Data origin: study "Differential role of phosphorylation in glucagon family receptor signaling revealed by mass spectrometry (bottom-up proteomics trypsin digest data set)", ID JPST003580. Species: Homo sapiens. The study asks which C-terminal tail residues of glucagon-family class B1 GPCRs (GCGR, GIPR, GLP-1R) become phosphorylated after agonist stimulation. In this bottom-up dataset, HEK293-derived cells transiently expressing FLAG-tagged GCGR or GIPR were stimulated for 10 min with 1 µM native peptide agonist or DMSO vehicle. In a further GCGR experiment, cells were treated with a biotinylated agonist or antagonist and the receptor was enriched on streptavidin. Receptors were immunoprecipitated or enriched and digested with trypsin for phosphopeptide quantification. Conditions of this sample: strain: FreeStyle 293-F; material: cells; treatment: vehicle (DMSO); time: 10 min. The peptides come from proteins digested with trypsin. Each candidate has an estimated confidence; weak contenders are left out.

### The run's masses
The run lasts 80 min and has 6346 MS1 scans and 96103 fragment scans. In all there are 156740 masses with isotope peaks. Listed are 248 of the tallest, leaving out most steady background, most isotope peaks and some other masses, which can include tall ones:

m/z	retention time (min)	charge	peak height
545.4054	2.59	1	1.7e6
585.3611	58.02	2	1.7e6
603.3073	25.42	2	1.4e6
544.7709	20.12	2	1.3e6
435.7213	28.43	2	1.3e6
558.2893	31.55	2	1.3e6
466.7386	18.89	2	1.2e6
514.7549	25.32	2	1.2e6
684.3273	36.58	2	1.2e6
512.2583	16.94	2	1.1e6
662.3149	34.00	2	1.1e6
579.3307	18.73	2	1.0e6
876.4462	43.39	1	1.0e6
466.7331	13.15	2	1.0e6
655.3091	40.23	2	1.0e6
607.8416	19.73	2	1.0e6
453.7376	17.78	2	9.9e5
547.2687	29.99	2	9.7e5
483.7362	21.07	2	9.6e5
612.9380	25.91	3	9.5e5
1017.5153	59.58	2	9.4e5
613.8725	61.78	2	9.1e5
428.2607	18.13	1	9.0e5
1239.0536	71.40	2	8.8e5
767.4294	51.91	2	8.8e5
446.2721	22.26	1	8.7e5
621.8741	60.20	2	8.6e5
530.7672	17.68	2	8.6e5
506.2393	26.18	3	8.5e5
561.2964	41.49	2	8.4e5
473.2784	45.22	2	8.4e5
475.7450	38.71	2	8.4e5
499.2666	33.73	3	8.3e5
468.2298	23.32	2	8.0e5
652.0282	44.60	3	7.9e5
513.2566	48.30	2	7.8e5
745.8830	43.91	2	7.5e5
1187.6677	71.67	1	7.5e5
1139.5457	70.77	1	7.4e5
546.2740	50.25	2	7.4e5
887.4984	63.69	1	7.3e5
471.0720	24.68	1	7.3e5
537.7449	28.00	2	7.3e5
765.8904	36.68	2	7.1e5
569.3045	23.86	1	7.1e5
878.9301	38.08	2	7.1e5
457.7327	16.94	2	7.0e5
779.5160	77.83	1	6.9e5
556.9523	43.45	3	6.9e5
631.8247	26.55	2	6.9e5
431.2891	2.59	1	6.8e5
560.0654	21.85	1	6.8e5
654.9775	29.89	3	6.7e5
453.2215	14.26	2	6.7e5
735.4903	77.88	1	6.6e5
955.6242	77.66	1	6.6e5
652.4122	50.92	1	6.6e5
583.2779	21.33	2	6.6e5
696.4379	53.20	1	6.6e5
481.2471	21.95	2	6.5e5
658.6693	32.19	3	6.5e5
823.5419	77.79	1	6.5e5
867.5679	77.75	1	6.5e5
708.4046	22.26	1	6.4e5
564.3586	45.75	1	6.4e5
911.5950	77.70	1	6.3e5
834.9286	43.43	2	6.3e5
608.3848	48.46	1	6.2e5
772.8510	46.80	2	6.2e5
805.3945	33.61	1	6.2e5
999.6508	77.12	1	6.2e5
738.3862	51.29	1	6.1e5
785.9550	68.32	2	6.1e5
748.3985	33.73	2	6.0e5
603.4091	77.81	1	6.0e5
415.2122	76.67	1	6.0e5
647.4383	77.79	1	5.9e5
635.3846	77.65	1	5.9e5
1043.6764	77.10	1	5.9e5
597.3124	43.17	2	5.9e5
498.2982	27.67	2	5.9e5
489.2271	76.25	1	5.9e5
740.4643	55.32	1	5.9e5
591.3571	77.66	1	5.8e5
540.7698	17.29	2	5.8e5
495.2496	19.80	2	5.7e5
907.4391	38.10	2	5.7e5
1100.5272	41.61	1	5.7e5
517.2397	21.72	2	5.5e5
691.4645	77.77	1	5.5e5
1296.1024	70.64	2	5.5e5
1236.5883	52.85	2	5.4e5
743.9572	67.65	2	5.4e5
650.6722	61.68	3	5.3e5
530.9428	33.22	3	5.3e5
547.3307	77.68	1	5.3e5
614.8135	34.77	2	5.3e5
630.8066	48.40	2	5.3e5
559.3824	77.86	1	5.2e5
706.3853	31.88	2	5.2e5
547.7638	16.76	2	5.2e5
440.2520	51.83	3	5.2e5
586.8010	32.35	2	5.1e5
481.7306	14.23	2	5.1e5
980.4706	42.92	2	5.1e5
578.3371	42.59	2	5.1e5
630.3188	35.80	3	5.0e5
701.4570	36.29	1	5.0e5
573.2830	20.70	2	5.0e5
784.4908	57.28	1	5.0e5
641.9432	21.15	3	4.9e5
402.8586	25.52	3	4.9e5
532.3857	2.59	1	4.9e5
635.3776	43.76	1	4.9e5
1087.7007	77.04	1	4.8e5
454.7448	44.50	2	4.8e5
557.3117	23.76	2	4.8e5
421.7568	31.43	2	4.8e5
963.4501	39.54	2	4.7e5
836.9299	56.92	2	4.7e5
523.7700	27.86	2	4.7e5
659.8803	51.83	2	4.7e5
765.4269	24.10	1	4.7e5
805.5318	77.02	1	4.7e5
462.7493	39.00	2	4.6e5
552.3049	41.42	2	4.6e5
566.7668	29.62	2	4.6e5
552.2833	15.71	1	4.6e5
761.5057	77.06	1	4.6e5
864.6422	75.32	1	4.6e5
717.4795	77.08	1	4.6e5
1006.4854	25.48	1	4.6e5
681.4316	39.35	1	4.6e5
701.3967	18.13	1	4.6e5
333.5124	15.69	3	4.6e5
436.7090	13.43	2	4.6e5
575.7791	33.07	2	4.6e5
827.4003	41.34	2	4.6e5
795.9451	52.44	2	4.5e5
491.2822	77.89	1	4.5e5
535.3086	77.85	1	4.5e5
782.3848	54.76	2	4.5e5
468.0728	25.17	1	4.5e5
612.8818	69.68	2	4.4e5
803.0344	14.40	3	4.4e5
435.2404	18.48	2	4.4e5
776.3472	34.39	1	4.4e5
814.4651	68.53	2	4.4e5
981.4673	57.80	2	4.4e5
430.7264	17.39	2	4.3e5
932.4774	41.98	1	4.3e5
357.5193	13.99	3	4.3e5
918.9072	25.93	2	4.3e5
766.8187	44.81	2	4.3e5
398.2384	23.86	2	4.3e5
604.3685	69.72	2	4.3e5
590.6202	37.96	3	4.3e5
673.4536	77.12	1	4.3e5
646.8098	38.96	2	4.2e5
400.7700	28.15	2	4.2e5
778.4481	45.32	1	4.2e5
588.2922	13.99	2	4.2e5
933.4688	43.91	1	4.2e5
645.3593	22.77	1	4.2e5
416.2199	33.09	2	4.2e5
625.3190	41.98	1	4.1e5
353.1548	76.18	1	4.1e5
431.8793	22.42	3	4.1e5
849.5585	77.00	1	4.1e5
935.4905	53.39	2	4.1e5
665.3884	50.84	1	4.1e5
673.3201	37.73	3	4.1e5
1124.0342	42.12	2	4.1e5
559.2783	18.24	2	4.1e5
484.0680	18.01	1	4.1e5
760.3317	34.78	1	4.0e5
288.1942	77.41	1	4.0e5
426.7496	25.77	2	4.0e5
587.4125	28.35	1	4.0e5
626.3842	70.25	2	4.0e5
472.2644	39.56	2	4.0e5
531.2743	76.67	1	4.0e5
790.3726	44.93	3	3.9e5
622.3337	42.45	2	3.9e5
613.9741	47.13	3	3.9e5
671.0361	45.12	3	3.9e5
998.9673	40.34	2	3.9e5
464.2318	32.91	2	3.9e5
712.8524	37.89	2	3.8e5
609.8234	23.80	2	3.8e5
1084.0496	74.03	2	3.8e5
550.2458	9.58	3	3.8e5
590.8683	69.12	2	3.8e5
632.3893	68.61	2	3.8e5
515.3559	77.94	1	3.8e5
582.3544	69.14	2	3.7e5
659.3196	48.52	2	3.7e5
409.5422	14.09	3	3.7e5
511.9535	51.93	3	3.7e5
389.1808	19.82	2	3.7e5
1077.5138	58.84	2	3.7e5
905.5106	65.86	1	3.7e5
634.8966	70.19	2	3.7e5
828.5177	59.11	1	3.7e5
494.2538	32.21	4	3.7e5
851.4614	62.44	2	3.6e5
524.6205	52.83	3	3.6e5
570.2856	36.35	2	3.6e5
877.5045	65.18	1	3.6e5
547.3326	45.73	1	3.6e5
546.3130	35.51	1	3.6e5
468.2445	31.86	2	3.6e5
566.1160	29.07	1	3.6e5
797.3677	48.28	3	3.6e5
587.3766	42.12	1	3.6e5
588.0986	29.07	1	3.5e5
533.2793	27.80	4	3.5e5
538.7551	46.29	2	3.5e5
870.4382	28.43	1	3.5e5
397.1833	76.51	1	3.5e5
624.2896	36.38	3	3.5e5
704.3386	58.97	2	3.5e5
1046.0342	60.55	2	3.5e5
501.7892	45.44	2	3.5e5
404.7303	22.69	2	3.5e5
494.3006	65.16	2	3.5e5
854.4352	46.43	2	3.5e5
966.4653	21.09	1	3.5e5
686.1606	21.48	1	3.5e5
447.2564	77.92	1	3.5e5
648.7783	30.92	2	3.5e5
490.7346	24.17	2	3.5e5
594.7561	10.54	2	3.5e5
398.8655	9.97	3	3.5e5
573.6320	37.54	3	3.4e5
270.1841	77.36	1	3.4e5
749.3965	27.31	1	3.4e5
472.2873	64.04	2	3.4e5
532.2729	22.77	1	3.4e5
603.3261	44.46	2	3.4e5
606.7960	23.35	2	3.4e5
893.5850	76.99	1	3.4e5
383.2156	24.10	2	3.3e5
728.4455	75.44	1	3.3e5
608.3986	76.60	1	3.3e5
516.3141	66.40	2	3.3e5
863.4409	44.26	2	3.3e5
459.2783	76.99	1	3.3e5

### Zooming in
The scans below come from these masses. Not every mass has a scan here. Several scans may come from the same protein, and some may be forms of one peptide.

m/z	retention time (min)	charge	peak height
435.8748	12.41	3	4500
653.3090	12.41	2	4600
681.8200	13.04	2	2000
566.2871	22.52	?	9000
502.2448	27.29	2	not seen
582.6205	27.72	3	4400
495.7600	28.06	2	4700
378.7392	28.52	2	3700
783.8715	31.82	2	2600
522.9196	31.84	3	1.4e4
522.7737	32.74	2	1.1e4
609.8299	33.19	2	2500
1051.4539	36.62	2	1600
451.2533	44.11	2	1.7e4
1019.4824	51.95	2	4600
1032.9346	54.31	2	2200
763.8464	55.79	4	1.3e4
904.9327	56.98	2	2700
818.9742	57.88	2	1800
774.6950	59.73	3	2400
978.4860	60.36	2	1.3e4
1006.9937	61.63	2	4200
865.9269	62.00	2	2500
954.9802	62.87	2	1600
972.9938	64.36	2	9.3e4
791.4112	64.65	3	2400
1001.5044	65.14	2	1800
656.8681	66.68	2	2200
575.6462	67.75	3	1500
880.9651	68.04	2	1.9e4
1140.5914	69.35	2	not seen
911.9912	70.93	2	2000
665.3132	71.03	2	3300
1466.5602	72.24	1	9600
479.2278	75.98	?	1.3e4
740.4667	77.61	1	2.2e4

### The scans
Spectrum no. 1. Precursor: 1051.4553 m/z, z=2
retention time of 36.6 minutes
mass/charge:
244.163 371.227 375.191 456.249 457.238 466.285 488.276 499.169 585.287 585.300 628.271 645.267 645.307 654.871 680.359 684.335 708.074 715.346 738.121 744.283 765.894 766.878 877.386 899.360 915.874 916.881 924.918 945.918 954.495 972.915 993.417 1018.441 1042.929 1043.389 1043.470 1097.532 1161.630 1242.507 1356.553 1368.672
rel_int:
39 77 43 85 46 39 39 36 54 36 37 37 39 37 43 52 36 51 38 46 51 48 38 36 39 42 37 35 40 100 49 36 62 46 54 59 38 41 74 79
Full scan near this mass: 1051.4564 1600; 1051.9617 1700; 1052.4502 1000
Proposed peptides:
#1 SALVNC[Carbamidomethyl]TNSYDYEEPDPK | 0.99
Ion assignments: 244.163 y2; 371.227 b4; 456.249 y4; 585.287 y5; 628.271 b6-NH3; 645.307 b6; 877.386 y7; 915.874 y15^2; 1042.929 parent-NH3^2; 1242.507 y10; 1356.553 y11

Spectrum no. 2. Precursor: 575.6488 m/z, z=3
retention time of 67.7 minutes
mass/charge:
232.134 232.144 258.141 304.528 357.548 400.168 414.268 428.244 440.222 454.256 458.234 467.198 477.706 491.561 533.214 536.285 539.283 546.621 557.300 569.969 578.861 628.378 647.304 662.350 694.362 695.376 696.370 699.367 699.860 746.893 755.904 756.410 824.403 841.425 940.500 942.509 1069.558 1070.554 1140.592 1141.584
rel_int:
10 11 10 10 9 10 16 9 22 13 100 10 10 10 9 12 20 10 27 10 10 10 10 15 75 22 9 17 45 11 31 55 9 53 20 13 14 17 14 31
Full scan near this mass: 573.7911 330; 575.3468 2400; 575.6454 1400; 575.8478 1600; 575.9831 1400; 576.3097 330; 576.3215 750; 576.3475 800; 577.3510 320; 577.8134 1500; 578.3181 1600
Proposed peptides:
#1 TILGSIAEVFHVPEGR | 0.99
Ion assignments: 232.144 y2; 440.222 y4-H2O; 458.234 y4; 539.283 y5-H2O; 557.300 y5; 569.969 parent-NH3^3; 662.350 y12-NH3^2; 694.362 y6; 699.367 y13^2; 746.893 y14-H2O^2; 755.904 y14^2; 756.410 y14^2+i; 824.403 y7-NH3; 841.425 y7; 940.500 y8; 1069.558 y9; 1070.554 y9+i; 1140.592 y10

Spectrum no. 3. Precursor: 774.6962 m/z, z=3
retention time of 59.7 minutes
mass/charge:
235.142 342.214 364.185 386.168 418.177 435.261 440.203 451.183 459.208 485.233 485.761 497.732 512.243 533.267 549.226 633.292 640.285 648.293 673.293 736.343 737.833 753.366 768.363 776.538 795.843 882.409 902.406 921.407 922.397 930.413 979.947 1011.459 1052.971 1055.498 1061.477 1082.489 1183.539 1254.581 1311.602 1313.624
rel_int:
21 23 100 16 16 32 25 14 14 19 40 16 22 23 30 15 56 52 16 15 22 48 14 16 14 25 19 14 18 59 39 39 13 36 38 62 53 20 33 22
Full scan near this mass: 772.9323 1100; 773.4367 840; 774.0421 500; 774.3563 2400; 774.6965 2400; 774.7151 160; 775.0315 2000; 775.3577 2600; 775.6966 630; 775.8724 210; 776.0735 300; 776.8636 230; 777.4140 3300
Proposed peptides:
#1 SIYVGNVDYGATAEELEAHFH | 0.99
Ion assignments: 364.185 b3; 386.168 internal-GNVD; 440.203 y3; 640.285 y5; 737.833 y13^2; 753.366 y6; 882.409 y7; 921.407 y17-H2O^2; 930.413 y17^2; 979.947 y18^2; 1052.971 y19-NH3^2; 1061.477 y19^2; 1082.489 y9; 1183.539 y10; 1254.581 y11

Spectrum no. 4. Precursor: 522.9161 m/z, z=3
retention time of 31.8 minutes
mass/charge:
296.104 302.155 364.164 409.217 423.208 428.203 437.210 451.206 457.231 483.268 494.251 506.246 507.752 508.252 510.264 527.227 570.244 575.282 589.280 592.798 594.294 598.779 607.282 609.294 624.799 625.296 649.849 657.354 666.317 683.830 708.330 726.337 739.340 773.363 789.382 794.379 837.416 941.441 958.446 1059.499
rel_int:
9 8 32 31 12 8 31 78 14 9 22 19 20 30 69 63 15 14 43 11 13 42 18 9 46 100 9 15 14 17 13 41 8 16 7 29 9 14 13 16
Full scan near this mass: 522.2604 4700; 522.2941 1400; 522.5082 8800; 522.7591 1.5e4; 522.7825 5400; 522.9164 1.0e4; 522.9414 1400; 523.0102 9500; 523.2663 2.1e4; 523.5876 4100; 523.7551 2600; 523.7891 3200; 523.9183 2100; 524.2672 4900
Proposed peptides:
#1 AEGIHTGQFVYC[Carbamidomethyl]GK | 0.99
Ion assignments: 364.164 y3; 409.217 internal-GIHT; 437.210 internal-EGIH; 508.252 b5; 527.227 y4; 598.779 y10^2; 609.294 b6; 666.317 b7; 683.830 y12^2; 739.340 y13-H2O^2; 773.363 y6; 794.379 b8; 941.441 b9; 958.446 y8; 1059.499 y9

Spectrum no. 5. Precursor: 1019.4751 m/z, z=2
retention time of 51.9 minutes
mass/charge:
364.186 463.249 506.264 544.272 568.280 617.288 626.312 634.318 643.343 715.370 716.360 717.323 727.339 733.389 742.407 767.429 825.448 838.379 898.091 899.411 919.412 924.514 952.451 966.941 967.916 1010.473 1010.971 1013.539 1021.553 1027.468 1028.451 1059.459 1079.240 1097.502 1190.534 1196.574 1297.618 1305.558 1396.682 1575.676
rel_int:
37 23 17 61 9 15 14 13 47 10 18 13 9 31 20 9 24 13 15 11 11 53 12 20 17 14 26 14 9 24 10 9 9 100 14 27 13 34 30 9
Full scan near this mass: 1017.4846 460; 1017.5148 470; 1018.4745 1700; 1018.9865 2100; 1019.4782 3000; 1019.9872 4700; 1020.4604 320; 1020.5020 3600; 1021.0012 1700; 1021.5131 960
Compared with scan 3, the neutral mass is about 284.13 Da lighter. Recurring here: scan 3's b3. Moved by the same mass, divided by the ion's charge: scan 3's y10 to 899.411 (y8 here), y19^2 to 919.412 (y17^2 here).
Proposed peptides:
#1 SIYVGNVDYGATAEELEAH | 0.99
Ion assignments: 364.186 b3; 463.249 b4; 617.288 b6-NH3; 634.318 b6; 715.370 b7-H2O; 716.360 b7-NH3; 733.389 b7; 899.411 y8; 919.412 y17^2; 952.451 y9-H2O; 966.941 y18-H2O^2; 1010.473 parent-H2O^2; 1010.971 parent-NH3^2; 1027.468 y10; 1190.534 y11; 1305.558 y12; 1575.676 y15

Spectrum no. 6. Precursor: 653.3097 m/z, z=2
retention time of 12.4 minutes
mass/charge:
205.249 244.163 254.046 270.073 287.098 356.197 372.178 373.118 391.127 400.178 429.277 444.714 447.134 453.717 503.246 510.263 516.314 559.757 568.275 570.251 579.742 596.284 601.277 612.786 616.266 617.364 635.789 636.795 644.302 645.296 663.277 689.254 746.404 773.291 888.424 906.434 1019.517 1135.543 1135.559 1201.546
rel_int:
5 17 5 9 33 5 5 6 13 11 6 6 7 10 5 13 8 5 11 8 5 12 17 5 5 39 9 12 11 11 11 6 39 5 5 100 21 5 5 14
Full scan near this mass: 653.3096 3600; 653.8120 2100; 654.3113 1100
Proposed peptides:
#1 NGDIC[Carbamidomethyl]ETSGKPK | 0.99
Ion assignments: 244.163 y2; 270.073 b3-NH3; 287.098 b3; 373.118 internal-C[Carbamidomethyl]ET-H2O; 391.127 internal-C[Carbamidomethyl]ET; 400.178 b4; 429.277 y4; 444.714 y8-H2O^2; 453.717 y8^2; 510.263 y9^2; 516.314 y5; 596.284 y11^2; 617.364 y6; 644.302 parent-H2O^2; 689.254 b6; 746.404 y7; 888.424 y8-H2O; 906.434 y8; 1019.517 y9

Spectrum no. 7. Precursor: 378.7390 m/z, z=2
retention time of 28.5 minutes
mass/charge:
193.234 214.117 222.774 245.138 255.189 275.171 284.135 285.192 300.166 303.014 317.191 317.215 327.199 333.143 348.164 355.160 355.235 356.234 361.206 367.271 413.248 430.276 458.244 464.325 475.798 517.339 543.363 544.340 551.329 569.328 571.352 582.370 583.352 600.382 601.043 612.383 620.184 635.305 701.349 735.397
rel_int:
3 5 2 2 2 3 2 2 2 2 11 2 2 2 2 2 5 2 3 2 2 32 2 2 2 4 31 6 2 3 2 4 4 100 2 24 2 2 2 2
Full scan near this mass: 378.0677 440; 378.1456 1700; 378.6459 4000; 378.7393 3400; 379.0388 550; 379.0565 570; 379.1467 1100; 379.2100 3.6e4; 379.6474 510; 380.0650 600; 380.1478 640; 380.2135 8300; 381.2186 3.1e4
Proposed peptides:
#1 [Carbamidomethyl]-VGLIAAR | 0.85
#2 none of these | 0.15
Ion assignments: 214.117 b2; 300.166 y3-NH3; 317.191 y3; 327.199 b3; 355.235 internal-GLIA; 413.248 y4-NH3; 430.276 y4; 543.363 y5; 582.370 b6; 583.352 y6-NH3; 600.382 y6

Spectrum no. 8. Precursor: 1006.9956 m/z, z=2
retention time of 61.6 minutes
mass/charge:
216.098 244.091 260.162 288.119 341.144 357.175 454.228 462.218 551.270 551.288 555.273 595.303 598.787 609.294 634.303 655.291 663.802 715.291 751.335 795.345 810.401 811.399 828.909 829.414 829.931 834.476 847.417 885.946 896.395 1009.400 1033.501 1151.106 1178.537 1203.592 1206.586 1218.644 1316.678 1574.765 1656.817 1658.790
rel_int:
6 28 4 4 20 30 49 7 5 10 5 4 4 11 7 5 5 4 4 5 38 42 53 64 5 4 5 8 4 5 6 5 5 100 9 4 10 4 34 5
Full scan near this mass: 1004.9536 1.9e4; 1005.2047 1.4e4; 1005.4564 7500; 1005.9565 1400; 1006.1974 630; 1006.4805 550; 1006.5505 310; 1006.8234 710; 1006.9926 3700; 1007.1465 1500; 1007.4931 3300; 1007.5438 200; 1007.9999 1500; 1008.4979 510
Proposed peptides:
#1 [Carbamidomethyl]-DAIPENLPPLTADFAEDK | 0.70
#2 none of these | 0.30
Ion assignments: 216.098 a2; 244.091 b2; 288.119 internal-TAD; 341.144 internal-PEN; 357.175 b3; 454.228 b4; 462.218 y4; 609.294 y5; 795.345 y7; 810.401 b7; 828.909 y15^2; 829.414 y15^2+i; 896.395 y8; 1203.592 y11; 1218.644 b11; 1316.678 y12; 1656.817 y15

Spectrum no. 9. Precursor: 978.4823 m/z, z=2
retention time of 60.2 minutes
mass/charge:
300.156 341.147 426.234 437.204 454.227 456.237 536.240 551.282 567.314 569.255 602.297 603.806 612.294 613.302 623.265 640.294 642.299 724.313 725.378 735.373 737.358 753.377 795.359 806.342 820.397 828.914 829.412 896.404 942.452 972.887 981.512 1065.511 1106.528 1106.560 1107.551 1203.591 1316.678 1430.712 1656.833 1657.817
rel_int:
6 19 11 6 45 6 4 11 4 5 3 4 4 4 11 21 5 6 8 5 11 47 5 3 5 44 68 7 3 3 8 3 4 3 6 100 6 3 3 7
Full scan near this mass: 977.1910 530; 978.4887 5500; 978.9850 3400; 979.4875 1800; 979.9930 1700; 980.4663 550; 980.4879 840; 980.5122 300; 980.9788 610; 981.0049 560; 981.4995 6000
Proposed peptides:
#1 DAIPENLPPLTADFAEDK | 0.90
Ion assignments: 300.156 b3; 341.147 internal-PEN; 454.227 internal-IPEN; 551.282 internal-PENLP; 602.297 y11^2; 623.265 b6-NH3; 640.294 b6; 724.313 y6; 735.373 b7-H2O; 753.377 b7; 795.359 y7; 820.397 y15-NH3^2; 828.914 y15^2; 829.412 y15^2+i; 896.404 y8; 1106.528 y10; 1203.591 y11; 1316.678 y12; 1430.712 y13; 1656.833 y15

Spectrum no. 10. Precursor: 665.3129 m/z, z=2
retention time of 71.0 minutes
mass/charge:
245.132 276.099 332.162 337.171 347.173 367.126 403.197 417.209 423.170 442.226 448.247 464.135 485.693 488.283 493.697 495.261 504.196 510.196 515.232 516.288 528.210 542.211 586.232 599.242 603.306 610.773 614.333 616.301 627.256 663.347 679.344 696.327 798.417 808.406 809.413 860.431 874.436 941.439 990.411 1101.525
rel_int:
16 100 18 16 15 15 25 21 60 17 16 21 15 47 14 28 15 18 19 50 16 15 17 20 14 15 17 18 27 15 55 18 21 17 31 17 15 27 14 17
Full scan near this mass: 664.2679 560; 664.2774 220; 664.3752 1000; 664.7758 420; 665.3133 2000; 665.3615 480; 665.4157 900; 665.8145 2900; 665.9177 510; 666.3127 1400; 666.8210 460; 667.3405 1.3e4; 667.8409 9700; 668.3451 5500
Proposed peptides:
#1 DIPFSAIYFPC[Carbamidomethyl] | 0.80
#2 none of these | 0.20
Ion assignments: 276.099 y2; 332.162 internal-PFS; 403.197 internal-PFSA; 423.170 y3; 495.261 internal-AIYF; 586.232 y4; 679.344 internal-PFSAIY; 1101.525 y9

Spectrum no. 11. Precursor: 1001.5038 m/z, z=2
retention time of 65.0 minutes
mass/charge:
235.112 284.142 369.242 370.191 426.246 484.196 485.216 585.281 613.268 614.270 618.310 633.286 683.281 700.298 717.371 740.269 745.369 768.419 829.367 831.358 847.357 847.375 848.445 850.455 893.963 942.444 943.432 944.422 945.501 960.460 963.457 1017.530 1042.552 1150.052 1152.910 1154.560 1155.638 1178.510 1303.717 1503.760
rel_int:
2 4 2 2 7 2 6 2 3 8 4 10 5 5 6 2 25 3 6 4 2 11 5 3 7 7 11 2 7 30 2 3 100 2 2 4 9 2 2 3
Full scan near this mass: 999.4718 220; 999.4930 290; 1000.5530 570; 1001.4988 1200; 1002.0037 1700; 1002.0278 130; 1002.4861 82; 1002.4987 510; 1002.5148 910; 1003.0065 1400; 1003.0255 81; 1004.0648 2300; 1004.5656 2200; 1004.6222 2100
Proposed peptides:
#1 [Carbamidomethyl]-SAPWNSFLPPPPPMPGPR | 0.65
#2 none of these | 0.35
Ion assignments: 284.142 internal-PW; 426.246 y4; 485.216 internal-PWNS; 585.281 a5; 613.268 b5; 683.281 b6-NH3; 700.298 b6; 745.369 internal-PWNSFL; 829.367 b7-H2O; 847.375 b7; 848.445 y8; 893.963 y16^2; 942.444 b8-H2O; 943.432 b8-NH3; 945.501 y9; 960.460 b8; 1042.552 y10; 1154.560 b10; 1155.638 y11; 1503.760 y14

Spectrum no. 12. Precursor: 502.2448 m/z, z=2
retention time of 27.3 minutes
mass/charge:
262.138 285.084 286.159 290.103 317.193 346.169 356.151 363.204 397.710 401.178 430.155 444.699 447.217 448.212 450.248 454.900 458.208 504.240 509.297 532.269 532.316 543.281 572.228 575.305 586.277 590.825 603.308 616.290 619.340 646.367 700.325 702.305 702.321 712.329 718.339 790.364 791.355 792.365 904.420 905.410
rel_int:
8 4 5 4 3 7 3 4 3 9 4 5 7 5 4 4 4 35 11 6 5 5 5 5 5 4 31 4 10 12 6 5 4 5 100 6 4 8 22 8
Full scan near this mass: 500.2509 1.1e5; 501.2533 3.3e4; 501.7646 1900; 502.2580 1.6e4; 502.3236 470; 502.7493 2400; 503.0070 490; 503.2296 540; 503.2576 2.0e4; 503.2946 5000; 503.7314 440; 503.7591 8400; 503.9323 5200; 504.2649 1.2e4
Proposed peptides:
#1 VWDVGGQDK | 0.99
Ion assignments: 262.138 y2; 286.159 b2; 401.178 b3; 447.217 y4; 504.240 y5; 586.277 y6-NH3; 603.308 y6; 700.325 y7-H2O; 718.339 y7; 904.420 y8

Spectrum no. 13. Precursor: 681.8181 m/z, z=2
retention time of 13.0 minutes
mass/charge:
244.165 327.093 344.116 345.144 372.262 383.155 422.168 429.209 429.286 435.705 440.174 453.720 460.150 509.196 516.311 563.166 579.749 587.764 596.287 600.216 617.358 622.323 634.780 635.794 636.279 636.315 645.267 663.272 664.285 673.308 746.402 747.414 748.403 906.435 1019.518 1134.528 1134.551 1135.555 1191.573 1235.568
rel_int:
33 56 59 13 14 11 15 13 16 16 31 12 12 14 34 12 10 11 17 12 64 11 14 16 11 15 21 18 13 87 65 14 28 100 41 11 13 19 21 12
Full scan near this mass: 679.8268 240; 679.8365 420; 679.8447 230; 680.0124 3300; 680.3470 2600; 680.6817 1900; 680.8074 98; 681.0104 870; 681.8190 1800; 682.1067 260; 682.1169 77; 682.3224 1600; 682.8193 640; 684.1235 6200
Relative to scan 6, the neutral mass is about 57.02 Da heavier. Recurring here: that scan's y4, y5, y6, y7, y8, y8^2, y9 and y11^2. Shifted by that mass: scan 6's b3 to 344.116.
Proposed peptides:
#1 [Carbamidomethyl]-NGDIC[Carbamidomethyl]ETSGKPK | 0.85
#2 none of these | 0.15
Ion assignments: 244.165 y2; 327.093 b3-NH3; 344.116 b3; 372.262 y3; 429.286 y4; 440.174 b4-NH3; 453.720 y8^2; 516.311 y5; 587.764 y11-NH3^2; 596.287 y11^2; 600.216 b5-NH3; 617.358 y6; 673.308 parent-NH3^2; 746.402 y7; 906.435 y8; 1019.518 y9; 1134.551 y10; 1135.555 y10+i; 1191.573 y11

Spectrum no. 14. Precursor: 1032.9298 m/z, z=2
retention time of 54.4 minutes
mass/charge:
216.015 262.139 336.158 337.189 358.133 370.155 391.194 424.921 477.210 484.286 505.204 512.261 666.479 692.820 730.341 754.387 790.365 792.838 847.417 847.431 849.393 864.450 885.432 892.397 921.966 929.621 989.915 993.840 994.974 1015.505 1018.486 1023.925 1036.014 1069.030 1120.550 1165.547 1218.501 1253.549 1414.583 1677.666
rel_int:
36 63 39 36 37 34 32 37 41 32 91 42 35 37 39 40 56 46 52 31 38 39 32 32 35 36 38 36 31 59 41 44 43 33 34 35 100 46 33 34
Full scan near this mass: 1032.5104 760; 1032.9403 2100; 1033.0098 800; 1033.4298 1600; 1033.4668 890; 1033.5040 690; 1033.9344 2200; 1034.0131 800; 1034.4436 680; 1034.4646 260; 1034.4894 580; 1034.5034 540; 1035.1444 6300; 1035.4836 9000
Proposed peptides:
#1 [Carbamidomethyl]-GNEFFC[Carbamidomethyl]EVDEDYIQDK | 0.40
#2 none of these | 0.60
Ion assignments: 262.139 y2; 358.133 b3; 477.210 a4; 505.204 b4; 892.397 y7-H2O; 1023.925 parent-H2O^2; 1253.549 y10

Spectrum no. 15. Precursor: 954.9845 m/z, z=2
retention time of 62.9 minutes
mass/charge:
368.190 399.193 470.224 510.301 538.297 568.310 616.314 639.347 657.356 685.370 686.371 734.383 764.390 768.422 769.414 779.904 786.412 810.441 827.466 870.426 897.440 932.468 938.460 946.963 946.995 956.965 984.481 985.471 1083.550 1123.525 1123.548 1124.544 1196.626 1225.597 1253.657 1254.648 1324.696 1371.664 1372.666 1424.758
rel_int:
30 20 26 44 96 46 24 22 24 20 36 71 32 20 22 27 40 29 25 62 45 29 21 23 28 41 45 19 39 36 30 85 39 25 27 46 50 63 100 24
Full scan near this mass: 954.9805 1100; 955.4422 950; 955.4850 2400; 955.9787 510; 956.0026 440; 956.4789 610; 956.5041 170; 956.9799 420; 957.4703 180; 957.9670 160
Proposed peptides:
#1 [Carbamidomethyl]-LPNGVFTPDFQEFVNK | 0.35
#2 none of these | 0.65
Ion assignments: 510.301 a5; 538.297 b5; 685.370 b6; 764.390 y6; 786.412 b7; 1123.548 y9; 1371.664 y11; 1372.666 y11+i

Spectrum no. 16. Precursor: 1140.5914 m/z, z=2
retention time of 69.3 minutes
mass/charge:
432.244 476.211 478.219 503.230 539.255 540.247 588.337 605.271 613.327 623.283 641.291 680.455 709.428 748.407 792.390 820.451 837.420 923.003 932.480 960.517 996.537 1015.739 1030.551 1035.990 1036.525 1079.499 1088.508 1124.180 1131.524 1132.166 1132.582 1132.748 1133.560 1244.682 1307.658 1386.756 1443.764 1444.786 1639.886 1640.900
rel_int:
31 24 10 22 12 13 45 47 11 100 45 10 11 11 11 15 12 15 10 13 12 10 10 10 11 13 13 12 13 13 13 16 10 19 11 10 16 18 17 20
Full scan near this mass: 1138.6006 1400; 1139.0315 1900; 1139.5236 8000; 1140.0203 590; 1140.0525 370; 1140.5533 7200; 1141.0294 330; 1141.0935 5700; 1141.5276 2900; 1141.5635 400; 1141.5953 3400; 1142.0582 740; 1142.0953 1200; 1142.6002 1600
Proposed peptides:
#1 TTSFGFPVGAATLVDEVGVDVAK | 0.90
Ion assignments: 432.244 y4; 476.211 b5-H2O; 588.337 y6; 623.283 b6-H2O; 641.291 b6; 820.451 y17^2; 837.420 b8; 1030.551 y10; 1036.525 b11; 1244.682 y12; 1386.756 y14; 1443.764 y15; 1639.886 y17; 1640.900 y17+i

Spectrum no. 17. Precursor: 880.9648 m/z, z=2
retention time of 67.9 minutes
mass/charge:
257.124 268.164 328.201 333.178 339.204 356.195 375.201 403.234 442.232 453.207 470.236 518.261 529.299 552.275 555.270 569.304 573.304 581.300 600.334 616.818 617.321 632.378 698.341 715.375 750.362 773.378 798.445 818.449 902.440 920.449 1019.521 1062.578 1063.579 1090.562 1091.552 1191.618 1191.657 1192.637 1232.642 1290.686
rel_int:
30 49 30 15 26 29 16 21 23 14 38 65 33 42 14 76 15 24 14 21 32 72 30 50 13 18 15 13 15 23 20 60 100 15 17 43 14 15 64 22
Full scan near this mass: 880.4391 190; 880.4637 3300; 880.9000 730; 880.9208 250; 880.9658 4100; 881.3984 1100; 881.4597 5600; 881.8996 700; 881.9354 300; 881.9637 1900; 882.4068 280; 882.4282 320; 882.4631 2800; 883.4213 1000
Proposed peptides:
#1 AFLADPSAFVAAAPVAAAT | 0.99
Ion assignments: 268.164 internal-APV; 333.178 y4; 339.204 internal-AAPV; 403.234 b4; 518.261 b5; 529.299 y6; 573.304 internal-PSAFVA; 600.334 y7; 773.378 b8; 902.440 b9-H2O; 920.449 b9; 1019.521 b10; 1090.562 b11; 1232.642 b13

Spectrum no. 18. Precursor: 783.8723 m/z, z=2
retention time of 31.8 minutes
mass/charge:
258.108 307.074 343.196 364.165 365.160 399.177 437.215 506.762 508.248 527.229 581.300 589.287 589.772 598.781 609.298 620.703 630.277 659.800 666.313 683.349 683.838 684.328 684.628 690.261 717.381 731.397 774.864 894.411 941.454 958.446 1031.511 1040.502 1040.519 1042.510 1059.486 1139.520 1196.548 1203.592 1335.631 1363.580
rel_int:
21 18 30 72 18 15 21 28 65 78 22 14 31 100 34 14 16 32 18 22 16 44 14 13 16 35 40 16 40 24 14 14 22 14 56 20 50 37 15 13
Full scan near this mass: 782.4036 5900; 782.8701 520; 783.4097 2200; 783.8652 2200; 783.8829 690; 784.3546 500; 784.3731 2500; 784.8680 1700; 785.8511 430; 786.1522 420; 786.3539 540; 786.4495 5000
Same neutral mass as scan 4, at another charge and at about the same time. The peaks in common include that scan's b7, b9, y3, y4, y8, y9, y10^2 and y12^2.
Proposed peptides:
#1 AEGIHTGQFVYC[Carbamidomethyl]GK | 0.99
Ion assignments: 258.108 b3; 364.165 y3; 437.215 internal-EGIH; 508.248 b5; 527.229 y4; 589.772 y10-H2O^2; 598.781 y10^2; 609.298 b6; 666.313 b7; 683.838 y12^2; 774.864 parent-H2O^2; 941.454 b9; 958.446 y8; 1040.519 b10; 1059.486 y9; 1196.548 y10; 1203.592 b11

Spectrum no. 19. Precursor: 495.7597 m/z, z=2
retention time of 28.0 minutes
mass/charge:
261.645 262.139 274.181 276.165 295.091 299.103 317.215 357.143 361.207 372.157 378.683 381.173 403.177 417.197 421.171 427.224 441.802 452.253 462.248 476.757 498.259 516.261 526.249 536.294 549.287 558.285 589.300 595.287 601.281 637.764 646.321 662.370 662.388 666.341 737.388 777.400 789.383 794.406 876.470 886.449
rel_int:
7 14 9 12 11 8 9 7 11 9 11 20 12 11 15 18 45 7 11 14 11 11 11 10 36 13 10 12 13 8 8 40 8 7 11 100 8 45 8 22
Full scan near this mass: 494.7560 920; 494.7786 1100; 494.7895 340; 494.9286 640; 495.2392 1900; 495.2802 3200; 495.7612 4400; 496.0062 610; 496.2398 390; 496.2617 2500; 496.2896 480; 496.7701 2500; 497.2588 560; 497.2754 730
Proposed peptides:
#1 NVDLSTVDK | 0.99
Ion assignments: 262.139 y2; 361.207 y3; 417.197 internal-DLST; 462.248 y4; 549.287 y5; 662.370 y6; 777.400 y7; 876.470 y8

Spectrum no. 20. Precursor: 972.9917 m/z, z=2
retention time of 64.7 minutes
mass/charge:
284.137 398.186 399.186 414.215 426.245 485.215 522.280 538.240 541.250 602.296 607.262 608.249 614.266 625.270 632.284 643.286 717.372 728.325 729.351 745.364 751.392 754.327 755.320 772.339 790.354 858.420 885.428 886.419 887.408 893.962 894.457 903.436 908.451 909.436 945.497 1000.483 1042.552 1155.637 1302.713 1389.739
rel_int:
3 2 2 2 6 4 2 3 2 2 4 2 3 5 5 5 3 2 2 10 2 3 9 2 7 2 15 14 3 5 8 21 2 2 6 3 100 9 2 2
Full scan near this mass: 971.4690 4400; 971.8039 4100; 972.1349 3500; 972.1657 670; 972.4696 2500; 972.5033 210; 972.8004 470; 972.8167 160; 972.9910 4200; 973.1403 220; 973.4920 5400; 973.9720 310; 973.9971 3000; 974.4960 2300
Proposed peptides:
#1 SAPWNSFLPPPPPMPGPR | 0.90
Ion assignments: 398.186 internal-PWN; 426.245 y4; 485.215 internal-PWNS; 538.240 b5-H2O; 625.270 b6-H2O; 632.284 internal-PWNSF; 643.286 b6; 745.364 internal-PWNSFL; 751.392 y7; 772.339 b7-H2O; 790.354 b7; 885.428 b8-H2O; 886.419 b8-NH3; 893.962 y16^2; 894.457 y16^2+i; 903.436 b8; 945.497 y9; 1000.483 b9; 1042.552 y10; 1155.637 y11; 1302.713 y12; 1389.739 y13

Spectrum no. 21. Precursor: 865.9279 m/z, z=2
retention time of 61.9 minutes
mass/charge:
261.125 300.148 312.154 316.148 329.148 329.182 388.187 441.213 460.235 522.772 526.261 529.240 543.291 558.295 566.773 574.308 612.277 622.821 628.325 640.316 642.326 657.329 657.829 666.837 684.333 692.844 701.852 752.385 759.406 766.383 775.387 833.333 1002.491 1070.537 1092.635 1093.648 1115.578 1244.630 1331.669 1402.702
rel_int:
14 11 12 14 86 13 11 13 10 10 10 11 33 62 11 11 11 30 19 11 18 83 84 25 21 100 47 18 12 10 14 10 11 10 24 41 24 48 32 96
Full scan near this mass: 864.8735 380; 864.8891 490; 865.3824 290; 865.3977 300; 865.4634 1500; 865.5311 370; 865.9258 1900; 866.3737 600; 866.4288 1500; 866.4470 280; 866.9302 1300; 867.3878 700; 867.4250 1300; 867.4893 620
Proposed peptides:
#1 ASLDRPFTNLESAFY | 0.99
Ion assignments: 316.148 internal-SLD; 329.148 y2; 329.182 internal-TNL; 526.261 b5-NH3; 543.291 b5; 558.295 b10^2; 622.821 b11^2; 657.329 b12-H2O^2; 657.829 b12-NH3^2; 692.844 b13-H2O^2; 701.852 b13^2; 766.383 b14-H2O^2; 775.387 b14^2; 1002.491 b9; 1115.578 b10; 1244.630 b11; 1331.669 b12; 1402.702 b13

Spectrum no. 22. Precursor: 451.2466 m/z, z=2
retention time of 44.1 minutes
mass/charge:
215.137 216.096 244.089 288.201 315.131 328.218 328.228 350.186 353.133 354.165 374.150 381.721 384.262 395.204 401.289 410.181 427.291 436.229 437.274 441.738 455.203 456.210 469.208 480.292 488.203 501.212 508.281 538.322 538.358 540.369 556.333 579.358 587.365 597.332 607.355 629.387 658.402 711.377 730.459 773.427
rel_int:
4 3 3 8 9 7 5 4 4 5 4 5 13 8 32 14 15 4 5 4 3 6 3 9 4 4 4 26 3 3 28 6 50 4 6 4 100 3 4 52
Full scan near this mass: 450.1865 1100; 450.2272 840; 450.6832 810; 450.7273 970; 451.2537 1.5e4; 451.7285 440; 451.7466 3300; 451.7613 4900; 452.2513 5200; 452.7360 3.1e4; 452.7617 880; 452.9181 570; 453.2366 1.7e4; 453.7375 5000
Proposed peptides:
#1 [Carbamidomethyl]-ADAWLLR | 0.85
#2 none of these | 0.15
Ion assignments: 216.096 a2; 244.089 b2; 288.201 y2; 315.131 b3; 384.262 y3-NH3; 401.289 y3; 501.212 b4; 587.365 y4; 658.402 y5; 773.427 y6

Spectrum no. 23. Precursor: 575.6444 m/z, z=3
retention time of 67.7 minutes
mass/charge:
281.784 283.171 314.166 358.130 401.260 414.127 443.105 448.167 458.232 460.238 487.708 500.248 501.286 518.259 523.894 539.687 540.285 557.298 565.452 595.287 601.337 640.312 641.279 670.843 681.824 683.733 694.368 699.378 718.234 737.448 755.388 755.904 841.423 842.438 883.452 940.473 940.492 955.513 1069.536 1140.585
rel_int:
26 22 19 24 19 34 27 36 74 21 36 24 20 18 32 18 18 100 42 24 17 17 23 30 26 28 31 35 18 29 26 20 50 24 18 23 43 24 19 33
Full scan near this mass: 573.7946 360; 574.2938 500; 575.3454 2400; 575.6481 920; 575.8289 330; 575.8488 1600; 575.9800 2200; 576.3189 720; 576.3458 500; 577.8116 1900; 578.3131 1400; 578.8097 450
The same precursor as scan 2 and at about the same time. Shared peaks include scan 2's y4, y5, y6, y7, y8, y9, y10 and y14^2.
Proposed peptides:
#1 TILGSIAEVFHVPEGR | 0.90
Ion assignments: 314.166 internal-IAE; 458.232 y4; 540.285 y5-NH3; 557.298 y5; 670.843 y12^2; 694.368 y6; 755.904 y14^2; 841.423 y7; 940.492 y8; 1069.536 y9; 1140.585 y10

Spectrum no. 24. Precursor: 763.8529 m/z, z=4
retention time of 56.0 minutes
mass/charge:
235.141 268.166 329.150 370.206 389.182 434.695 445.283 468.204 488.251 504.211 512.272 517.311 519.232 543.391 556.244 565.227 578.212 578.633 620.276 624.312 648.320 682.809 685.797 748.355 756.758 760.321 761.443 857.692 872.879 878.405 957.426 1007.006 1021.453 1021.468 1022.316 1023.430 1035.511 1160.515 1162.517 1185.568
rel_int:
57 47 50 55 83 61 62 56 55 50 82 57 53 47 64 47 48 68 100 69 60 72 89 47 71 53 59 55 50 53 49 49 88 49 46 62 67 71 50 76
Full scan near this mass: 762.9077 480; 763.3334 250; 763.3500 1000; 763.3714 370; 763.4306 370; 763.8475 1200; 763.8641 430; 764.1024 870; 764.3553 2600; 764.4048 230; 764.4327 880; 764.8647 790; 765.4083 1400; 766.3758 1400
Proposed peptides:
#1 SIYVGNVDYGATAEELEAHFHGC[Carbamidomethyl]GSVNR | 0.60
#2 none of these | 0.40
Ion assignments: 434.695 y8-H2O^2; 685.797 y12^2; 957.426 y17^2; 1021.453 y19^2; 1160.515 y21^2

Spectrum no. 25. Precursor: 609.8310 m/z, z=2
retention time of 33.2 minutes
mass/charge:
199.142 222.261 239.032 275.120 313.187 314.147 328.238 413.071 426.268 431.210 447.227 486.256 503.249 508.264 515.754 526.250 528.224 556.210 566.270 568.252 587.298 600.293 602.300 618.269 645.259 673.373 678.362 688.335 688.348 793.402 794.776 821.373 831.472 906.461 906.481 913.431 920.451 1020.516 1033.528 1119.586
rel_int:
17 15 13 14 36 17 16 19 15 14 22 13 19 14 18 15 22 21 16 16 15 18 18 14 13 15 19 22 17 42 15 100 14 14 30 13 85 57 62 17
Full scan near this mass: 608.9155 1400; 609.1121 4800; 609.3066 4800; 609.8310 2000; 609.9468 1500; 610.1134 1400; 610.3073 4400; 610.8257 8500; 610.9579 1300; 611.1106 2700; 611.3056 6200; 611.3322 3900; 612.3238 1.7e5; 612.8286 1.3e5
Proposed peptides:
#1 VVNIDTSTEIK | 0.99
Ion assignments: 199.142 b2; 313.187 b3; 426.268 b4; 431.210 internal-STEI; 678.362 y6; 793.402 y7; 906.481 y8; 1020.516 y9; 1119.586 y10

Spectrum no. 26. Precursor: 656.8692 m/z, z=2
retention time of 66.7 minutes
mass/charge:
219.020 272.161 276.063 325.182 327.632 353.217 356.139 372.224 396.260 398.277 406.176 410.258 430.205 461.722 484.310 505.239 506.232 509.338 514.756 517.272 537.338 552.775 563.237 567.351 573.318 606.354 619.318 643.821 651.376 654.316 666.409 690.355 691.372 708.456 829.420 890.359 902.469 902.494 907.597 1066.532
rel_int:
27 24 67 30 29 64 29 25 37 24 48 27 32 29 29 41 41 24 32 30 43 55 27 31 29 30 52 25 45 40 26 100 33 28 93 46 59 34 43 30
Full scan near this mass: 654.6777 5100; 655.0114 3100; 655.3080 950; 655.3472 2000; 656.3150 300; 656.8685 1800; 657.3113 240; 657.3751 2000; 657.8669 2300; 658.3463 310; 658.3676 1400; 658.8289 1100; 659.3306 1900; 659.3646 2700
Proposed peptides:
#1 ISLGLPVGAVINC[Carbamidomethyl] | 0.75
#2 none of these | 0.25
Ion assignments: 276.063 y2-NH3; 353.217 b4-H2O; 406.176 y3; 484.310 b5; 505.239 y4; 537.338 internal-PVGAVI; 829.420 y8

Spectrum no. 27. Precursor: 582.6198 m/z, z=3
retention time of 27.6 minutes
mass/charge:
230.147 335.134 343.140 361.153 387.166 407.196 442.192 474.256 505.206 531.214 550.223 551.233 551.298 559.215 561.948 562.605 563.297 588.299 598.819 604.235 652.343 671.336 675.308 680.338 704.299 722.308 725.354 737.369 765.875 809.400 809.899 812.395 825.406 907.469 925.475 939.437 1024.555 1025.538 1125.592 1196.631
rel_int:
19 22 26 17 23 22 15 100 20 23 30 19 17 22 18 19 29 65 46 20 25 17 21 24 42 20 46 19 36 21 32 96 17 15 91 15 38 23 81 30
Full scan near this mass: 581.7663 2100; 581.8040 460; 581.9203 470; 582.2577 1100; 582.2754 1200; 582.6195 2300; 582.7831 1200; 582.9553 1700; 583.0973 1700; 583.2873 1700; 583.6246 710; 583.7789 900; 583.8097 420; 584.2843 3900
Proposed peptides:
#1 [Carbamidomethyl]-ASGNYATVISHNPETK | 0.80
#2 none of these | 0.20
Ion assignments: 230.147 y2-H2O; 335.134 internal-GNY; 387.166 b4; 442.192 internal-NPET; 474.256 y4; 550.223 b5; 563.297 y10^2; 588.299 y5; 598.819 y11^2; 604.235 b6-NH3; 671.336 y12-H2O^2; 680.338 y12^2; 704.299 b7-H2O; 722.308 b7; 725.354 y6; 737.369 y13^2; 765.875 y14^2; 809.400 y15^2; 809.899 y15^2+i; 812.395 y7; 907.469 y8-H2O; 925.475 y8; 1024.555 y9; 1125.592 y10; 1196.631 y11

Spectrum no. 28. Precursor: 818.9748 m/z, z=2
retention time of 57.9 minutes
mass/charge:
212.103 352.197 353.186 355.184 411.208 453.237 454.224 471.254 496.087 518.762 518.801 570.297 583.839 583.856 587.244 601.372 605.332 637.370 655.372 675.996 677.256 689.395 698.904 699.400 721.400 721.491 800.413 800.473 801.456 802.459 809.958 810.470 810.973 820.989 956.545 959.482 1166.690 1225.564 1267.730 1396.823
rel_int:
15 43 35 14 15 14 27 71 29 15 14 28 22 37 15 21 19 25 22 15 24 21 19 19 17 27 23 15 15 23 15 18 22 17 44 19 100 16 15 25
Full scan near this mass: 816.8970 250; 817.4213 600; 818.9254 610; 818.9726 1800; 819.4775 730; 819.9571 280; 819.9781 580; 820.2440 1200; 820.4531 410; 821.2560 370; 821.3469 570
Proposed peptides:
#1 QLQTPIGVQAEALLR | 0.80
#2 none of these | 0.20
Ion assignments: 352.197 b3-H2O; 353.186 b3-NH3; 454.224 b4-NH3; 471.254 b4; 583.856 y11^2; 601.372 y5; 655.372 y6-NH3; 689.395 y13-H2O^2; 721.400 b7-NH3; 800.473 y7; 809.958 parent-H2O^2; 810.470 parent-NH3^2; 810.973 parent-NH3^2+i; 956.545 y9; 1166.690 y11; 1267.730 y12

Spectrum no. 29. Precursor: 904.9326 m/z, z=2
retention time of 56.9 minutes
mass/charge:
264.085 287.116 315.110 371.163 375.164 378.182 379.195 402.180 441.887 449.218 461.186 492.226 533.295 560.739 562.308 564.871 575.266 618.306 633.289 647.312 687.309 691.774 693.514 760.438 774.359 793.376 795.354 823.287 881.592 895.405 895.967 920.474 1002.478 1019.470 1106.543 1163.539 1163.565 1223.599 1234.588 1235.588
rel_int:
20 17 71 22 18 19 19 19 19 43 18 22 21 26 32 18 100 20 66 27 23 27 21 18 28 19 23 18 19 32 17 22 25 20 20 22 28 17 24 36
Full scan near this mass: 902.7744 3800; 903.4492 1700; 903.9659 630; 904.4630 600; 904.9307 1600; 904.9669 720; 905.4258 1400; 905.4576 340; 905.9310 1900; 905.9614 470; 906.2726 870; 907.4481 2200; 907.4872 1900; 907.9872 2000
Proposed peptides:
#1 PGC[Carbamidomethyl]FIAGADINMLAAC[Carbamidomethyl]K | 0.99
Ion assignments: 287.116 a3; 315.110 b3; 378.182 y3; 449.218 y4; 492.226 internal-C[Carbamidomethyl]FIA; 562.308 y5; 575.266 b5; 774.359 b8; 920.474 y8; 1002.478 b10; 1106.543 y10; 1163.565 y11; 1234.588 y12; 1235.588 y12+i

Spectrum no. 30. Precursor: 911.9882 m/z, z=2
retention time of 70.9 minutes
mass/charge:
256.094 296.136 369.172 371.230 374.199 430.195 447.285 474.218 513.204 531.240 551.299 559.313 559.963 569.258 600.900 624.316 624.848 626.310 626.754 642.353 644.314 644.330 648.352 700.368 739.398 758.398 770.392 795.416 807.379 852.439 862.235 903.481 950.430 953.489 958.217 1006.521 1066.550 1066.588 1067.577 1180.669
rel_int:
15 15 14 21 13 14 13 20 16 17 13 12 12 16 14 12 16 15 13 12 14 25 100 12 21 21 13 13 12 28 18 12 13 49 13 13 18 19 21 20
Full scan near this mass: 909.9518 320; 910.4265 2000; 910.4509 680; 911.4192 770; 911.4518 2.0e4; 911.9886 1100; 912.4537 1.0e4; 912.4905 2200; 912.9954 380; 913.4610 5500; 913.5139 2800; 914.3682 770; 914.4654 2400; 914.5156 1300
Proposed peptides:
#1 GIISGSELITGFPWAFK | 0.99
Ion assignments: 371.230 b4; 551.299 y4; 626.310 b7-H2O; 644.330 b7; 648.352 y5; 739.398 b8-H2O; 770.392 y14^2; 795.416 y6; 852.439 y7; 903.481 parent-NH3^2; 953.489 y8; 1066.588 y9

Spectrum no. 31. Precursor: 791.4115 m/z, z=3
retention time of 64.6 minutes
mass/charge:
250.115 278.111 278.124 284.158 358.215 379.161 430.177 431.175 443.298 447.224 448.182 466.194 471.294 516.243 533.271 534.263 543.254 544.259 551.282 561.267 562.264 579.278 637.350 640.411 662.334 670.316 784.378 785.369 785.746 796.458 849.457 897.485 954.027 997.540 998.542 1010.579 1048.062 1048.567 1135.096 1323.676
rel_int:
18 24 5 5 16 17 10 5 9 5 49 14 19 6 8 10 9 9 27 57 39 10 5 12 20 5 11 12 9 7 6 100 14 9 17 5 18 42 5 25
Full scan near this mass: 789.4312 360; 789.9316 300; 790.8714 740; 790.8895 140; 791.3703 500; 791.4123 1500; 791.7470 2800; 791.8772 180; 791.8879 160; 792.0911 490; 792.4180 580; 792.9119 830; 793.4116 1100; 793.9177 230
Proposed peptides:
#1 NYTSIPIFLPEVTIGAHQTDR | 0.90
Ion assignments: 250.115 a2; 278.111 b2; 358.215 internal-PIF; 379.161 b3; 448.182 b4-H2O; 466.194 b4; 471.294 internal-IPIF; 551.282 a5; 561.267 b5-H2O; 579.278 b5; 662.334 y12^2; 784.378 y7; 785.746 parent-NH3^3; 897.485 y16^2; 954.027 y17^2; 997.540 y18^2; 1048.062 y19^2; 1048.567 y19^2+i; 1323.676 y12

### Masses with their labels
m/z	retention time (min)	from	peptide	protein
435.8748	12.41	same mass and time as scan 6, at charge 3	NGDIC[Carbamidomethyl]ETSGKPK	SMN1
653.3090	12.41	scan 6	NGDIC[Carbamidomethyl]ETSGKPK	SMN1
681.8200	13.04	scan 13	[Carbamidomethyl]-NGDIC[Carbamidomethyl]ETSGKPK	SMN1
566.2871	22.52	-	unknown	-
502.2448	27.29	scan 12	VWDVGGQDK	ARF1 (or a close relative)
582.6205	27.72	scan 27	[Carbamidomethyl]-ASGNYATVISHNPETK (uncertain)	RPL8, if the peptide is right
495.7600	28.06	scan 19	NVDLSTVDK	RPN2
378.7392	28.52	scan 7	[Carbamidomethyl]-VGLIAAR	RPL8
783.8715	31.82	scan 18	AEGIHTGQFVYC[Carbamidomethyl]GK	RPL8
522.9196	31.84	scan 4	AEGIHTGQFVYC[Carbamidomethyl]GK	RPL8
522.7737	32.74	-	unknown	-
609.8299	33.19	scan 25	VVNIDTSTEIK	THADA
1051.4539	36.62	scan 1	SALVNC[Carbamidomethyl]TNSYDYEEPDPK	UNC45A
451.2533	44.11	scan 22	[Carbamidomethyl]-ADAWLLR	TMEM160
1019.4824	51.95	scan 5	SIYVGNVDYGATAEELEAH	PABPN1 (or a close relative)
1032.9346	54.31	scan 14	[Carbamidomethyl]-GNEFFC[Carbamidomethyl]EVDEDYIQDK (only a guess)	CSNK2B, if the peptide is right
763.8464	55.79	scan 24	SIYVGNVDYGATAEELEAHFHGC[Carbamidomethyl]GSVNR (uncertain)	PABPN1 (or a close relative), if the peptide is right
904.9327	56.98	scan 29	PGC[Carbamidomethyl]FIAGADINMLAAC[Carbamidomethyl]K	HADHA
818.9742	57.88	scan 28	QLQTPIGVQAEALLR (uncertain)	GEMIN7, if the peptide is right
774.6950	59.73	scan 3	SIYVGNVDYGATAEELEAHFH	PABPN1 (or a close relative)
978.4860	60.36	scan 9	DAIPENLPPLTADFAEDK	ALB of Bos taurus, a contaminant
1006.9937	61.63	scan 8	[Carbamidomethyl]-DAIPENLPPLTADFAEDK (uncertain)	ALB of Bos taurus, a contaminant, if the peptide is right
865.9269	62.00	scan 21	ASLDRPFTNLESAFY	RPN2
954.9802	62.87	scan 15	[Carbamidomethyl]-LPNGVFTPDFQEFVNK (only a guess)	MAP2K2, if the peptide is right
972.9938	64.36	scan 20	SAPWNSFLPPPPPMPGPR	SMN1
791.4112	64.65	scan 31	NYTSIPIFLPEVTIGAHQTDR	NDUFA10
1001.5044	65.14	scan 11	[Carbamidomethyl]-SAPWNSFLPPPPPMPGPR (uncertain)	SMN1, if the peptide is right
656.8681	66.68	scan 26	ISLGLPVGAVINC[Carbamidomethyl] (uncertain)	RPL23, if the peptide is right
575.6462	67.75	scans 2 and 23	TILGSIAEVFHVPEGR	THADA
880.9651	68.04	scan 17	AFLADPSAFVAAAPVAAAT	RPLP0
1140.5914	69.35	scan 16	TTSFGFPVGAATLVDEVGVDVAK	HADHA
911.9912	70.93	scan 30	GIISGSELITGFPWAFK	THADA
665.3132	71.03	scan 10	DIPFSAIYFPC[Carbamidomethyl] (uncertain)	SLC25A13, if the peptide is right
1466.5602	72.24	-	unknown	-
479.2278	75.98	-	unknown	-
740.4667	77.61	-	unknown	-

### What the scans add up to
- Scans 2, 23, 25 and 30: 3 peptides of tRNA (32-2'-O)-methyltransferase regulator THADA (THADA, Q6YHU6). These scans cover residues 757-772, 1025-1035 and 1492-1508 of its 1953 residues.
- Scans 3 and 5: 2 peptides of Polyadenylate-binding protein 2 (PABPN1, Q86U42). These scans cover residues 173-193 of its 306 residues. Each could also come from a close relative. Scan 24 may belong here too.
- Scans 4, 7 and 18: 2 peptides of Large ribosomal subunit protein uL2 (RPL8, P62917). These scans cover residues 79-92 and 235-241 of its 257 residues. Scan 27 may belong here too.
- Scans 6, 13 and 20: 2 peptides of Survival motor neuron protein (SMN1, Q16637). These scans cover residues 56-67 and 187-204 of its 294 residues. Scan 11 may belong here too.
- Scans 16 and 29: 2 peptides of Trifunctional enzyme subunit alpha, mitochondrial (HADHA, P40939). These scans cover residues 95-111 and 575-597 of its 763 residues.
- Scans 19 and 21: 2 peptides of Dolichyl-diphosphooligosaccharide--protein glycosyltransferase subunit 2 (RPN2, P04844). These scans cover residues 39-53 and 377-385 of its 631 residues.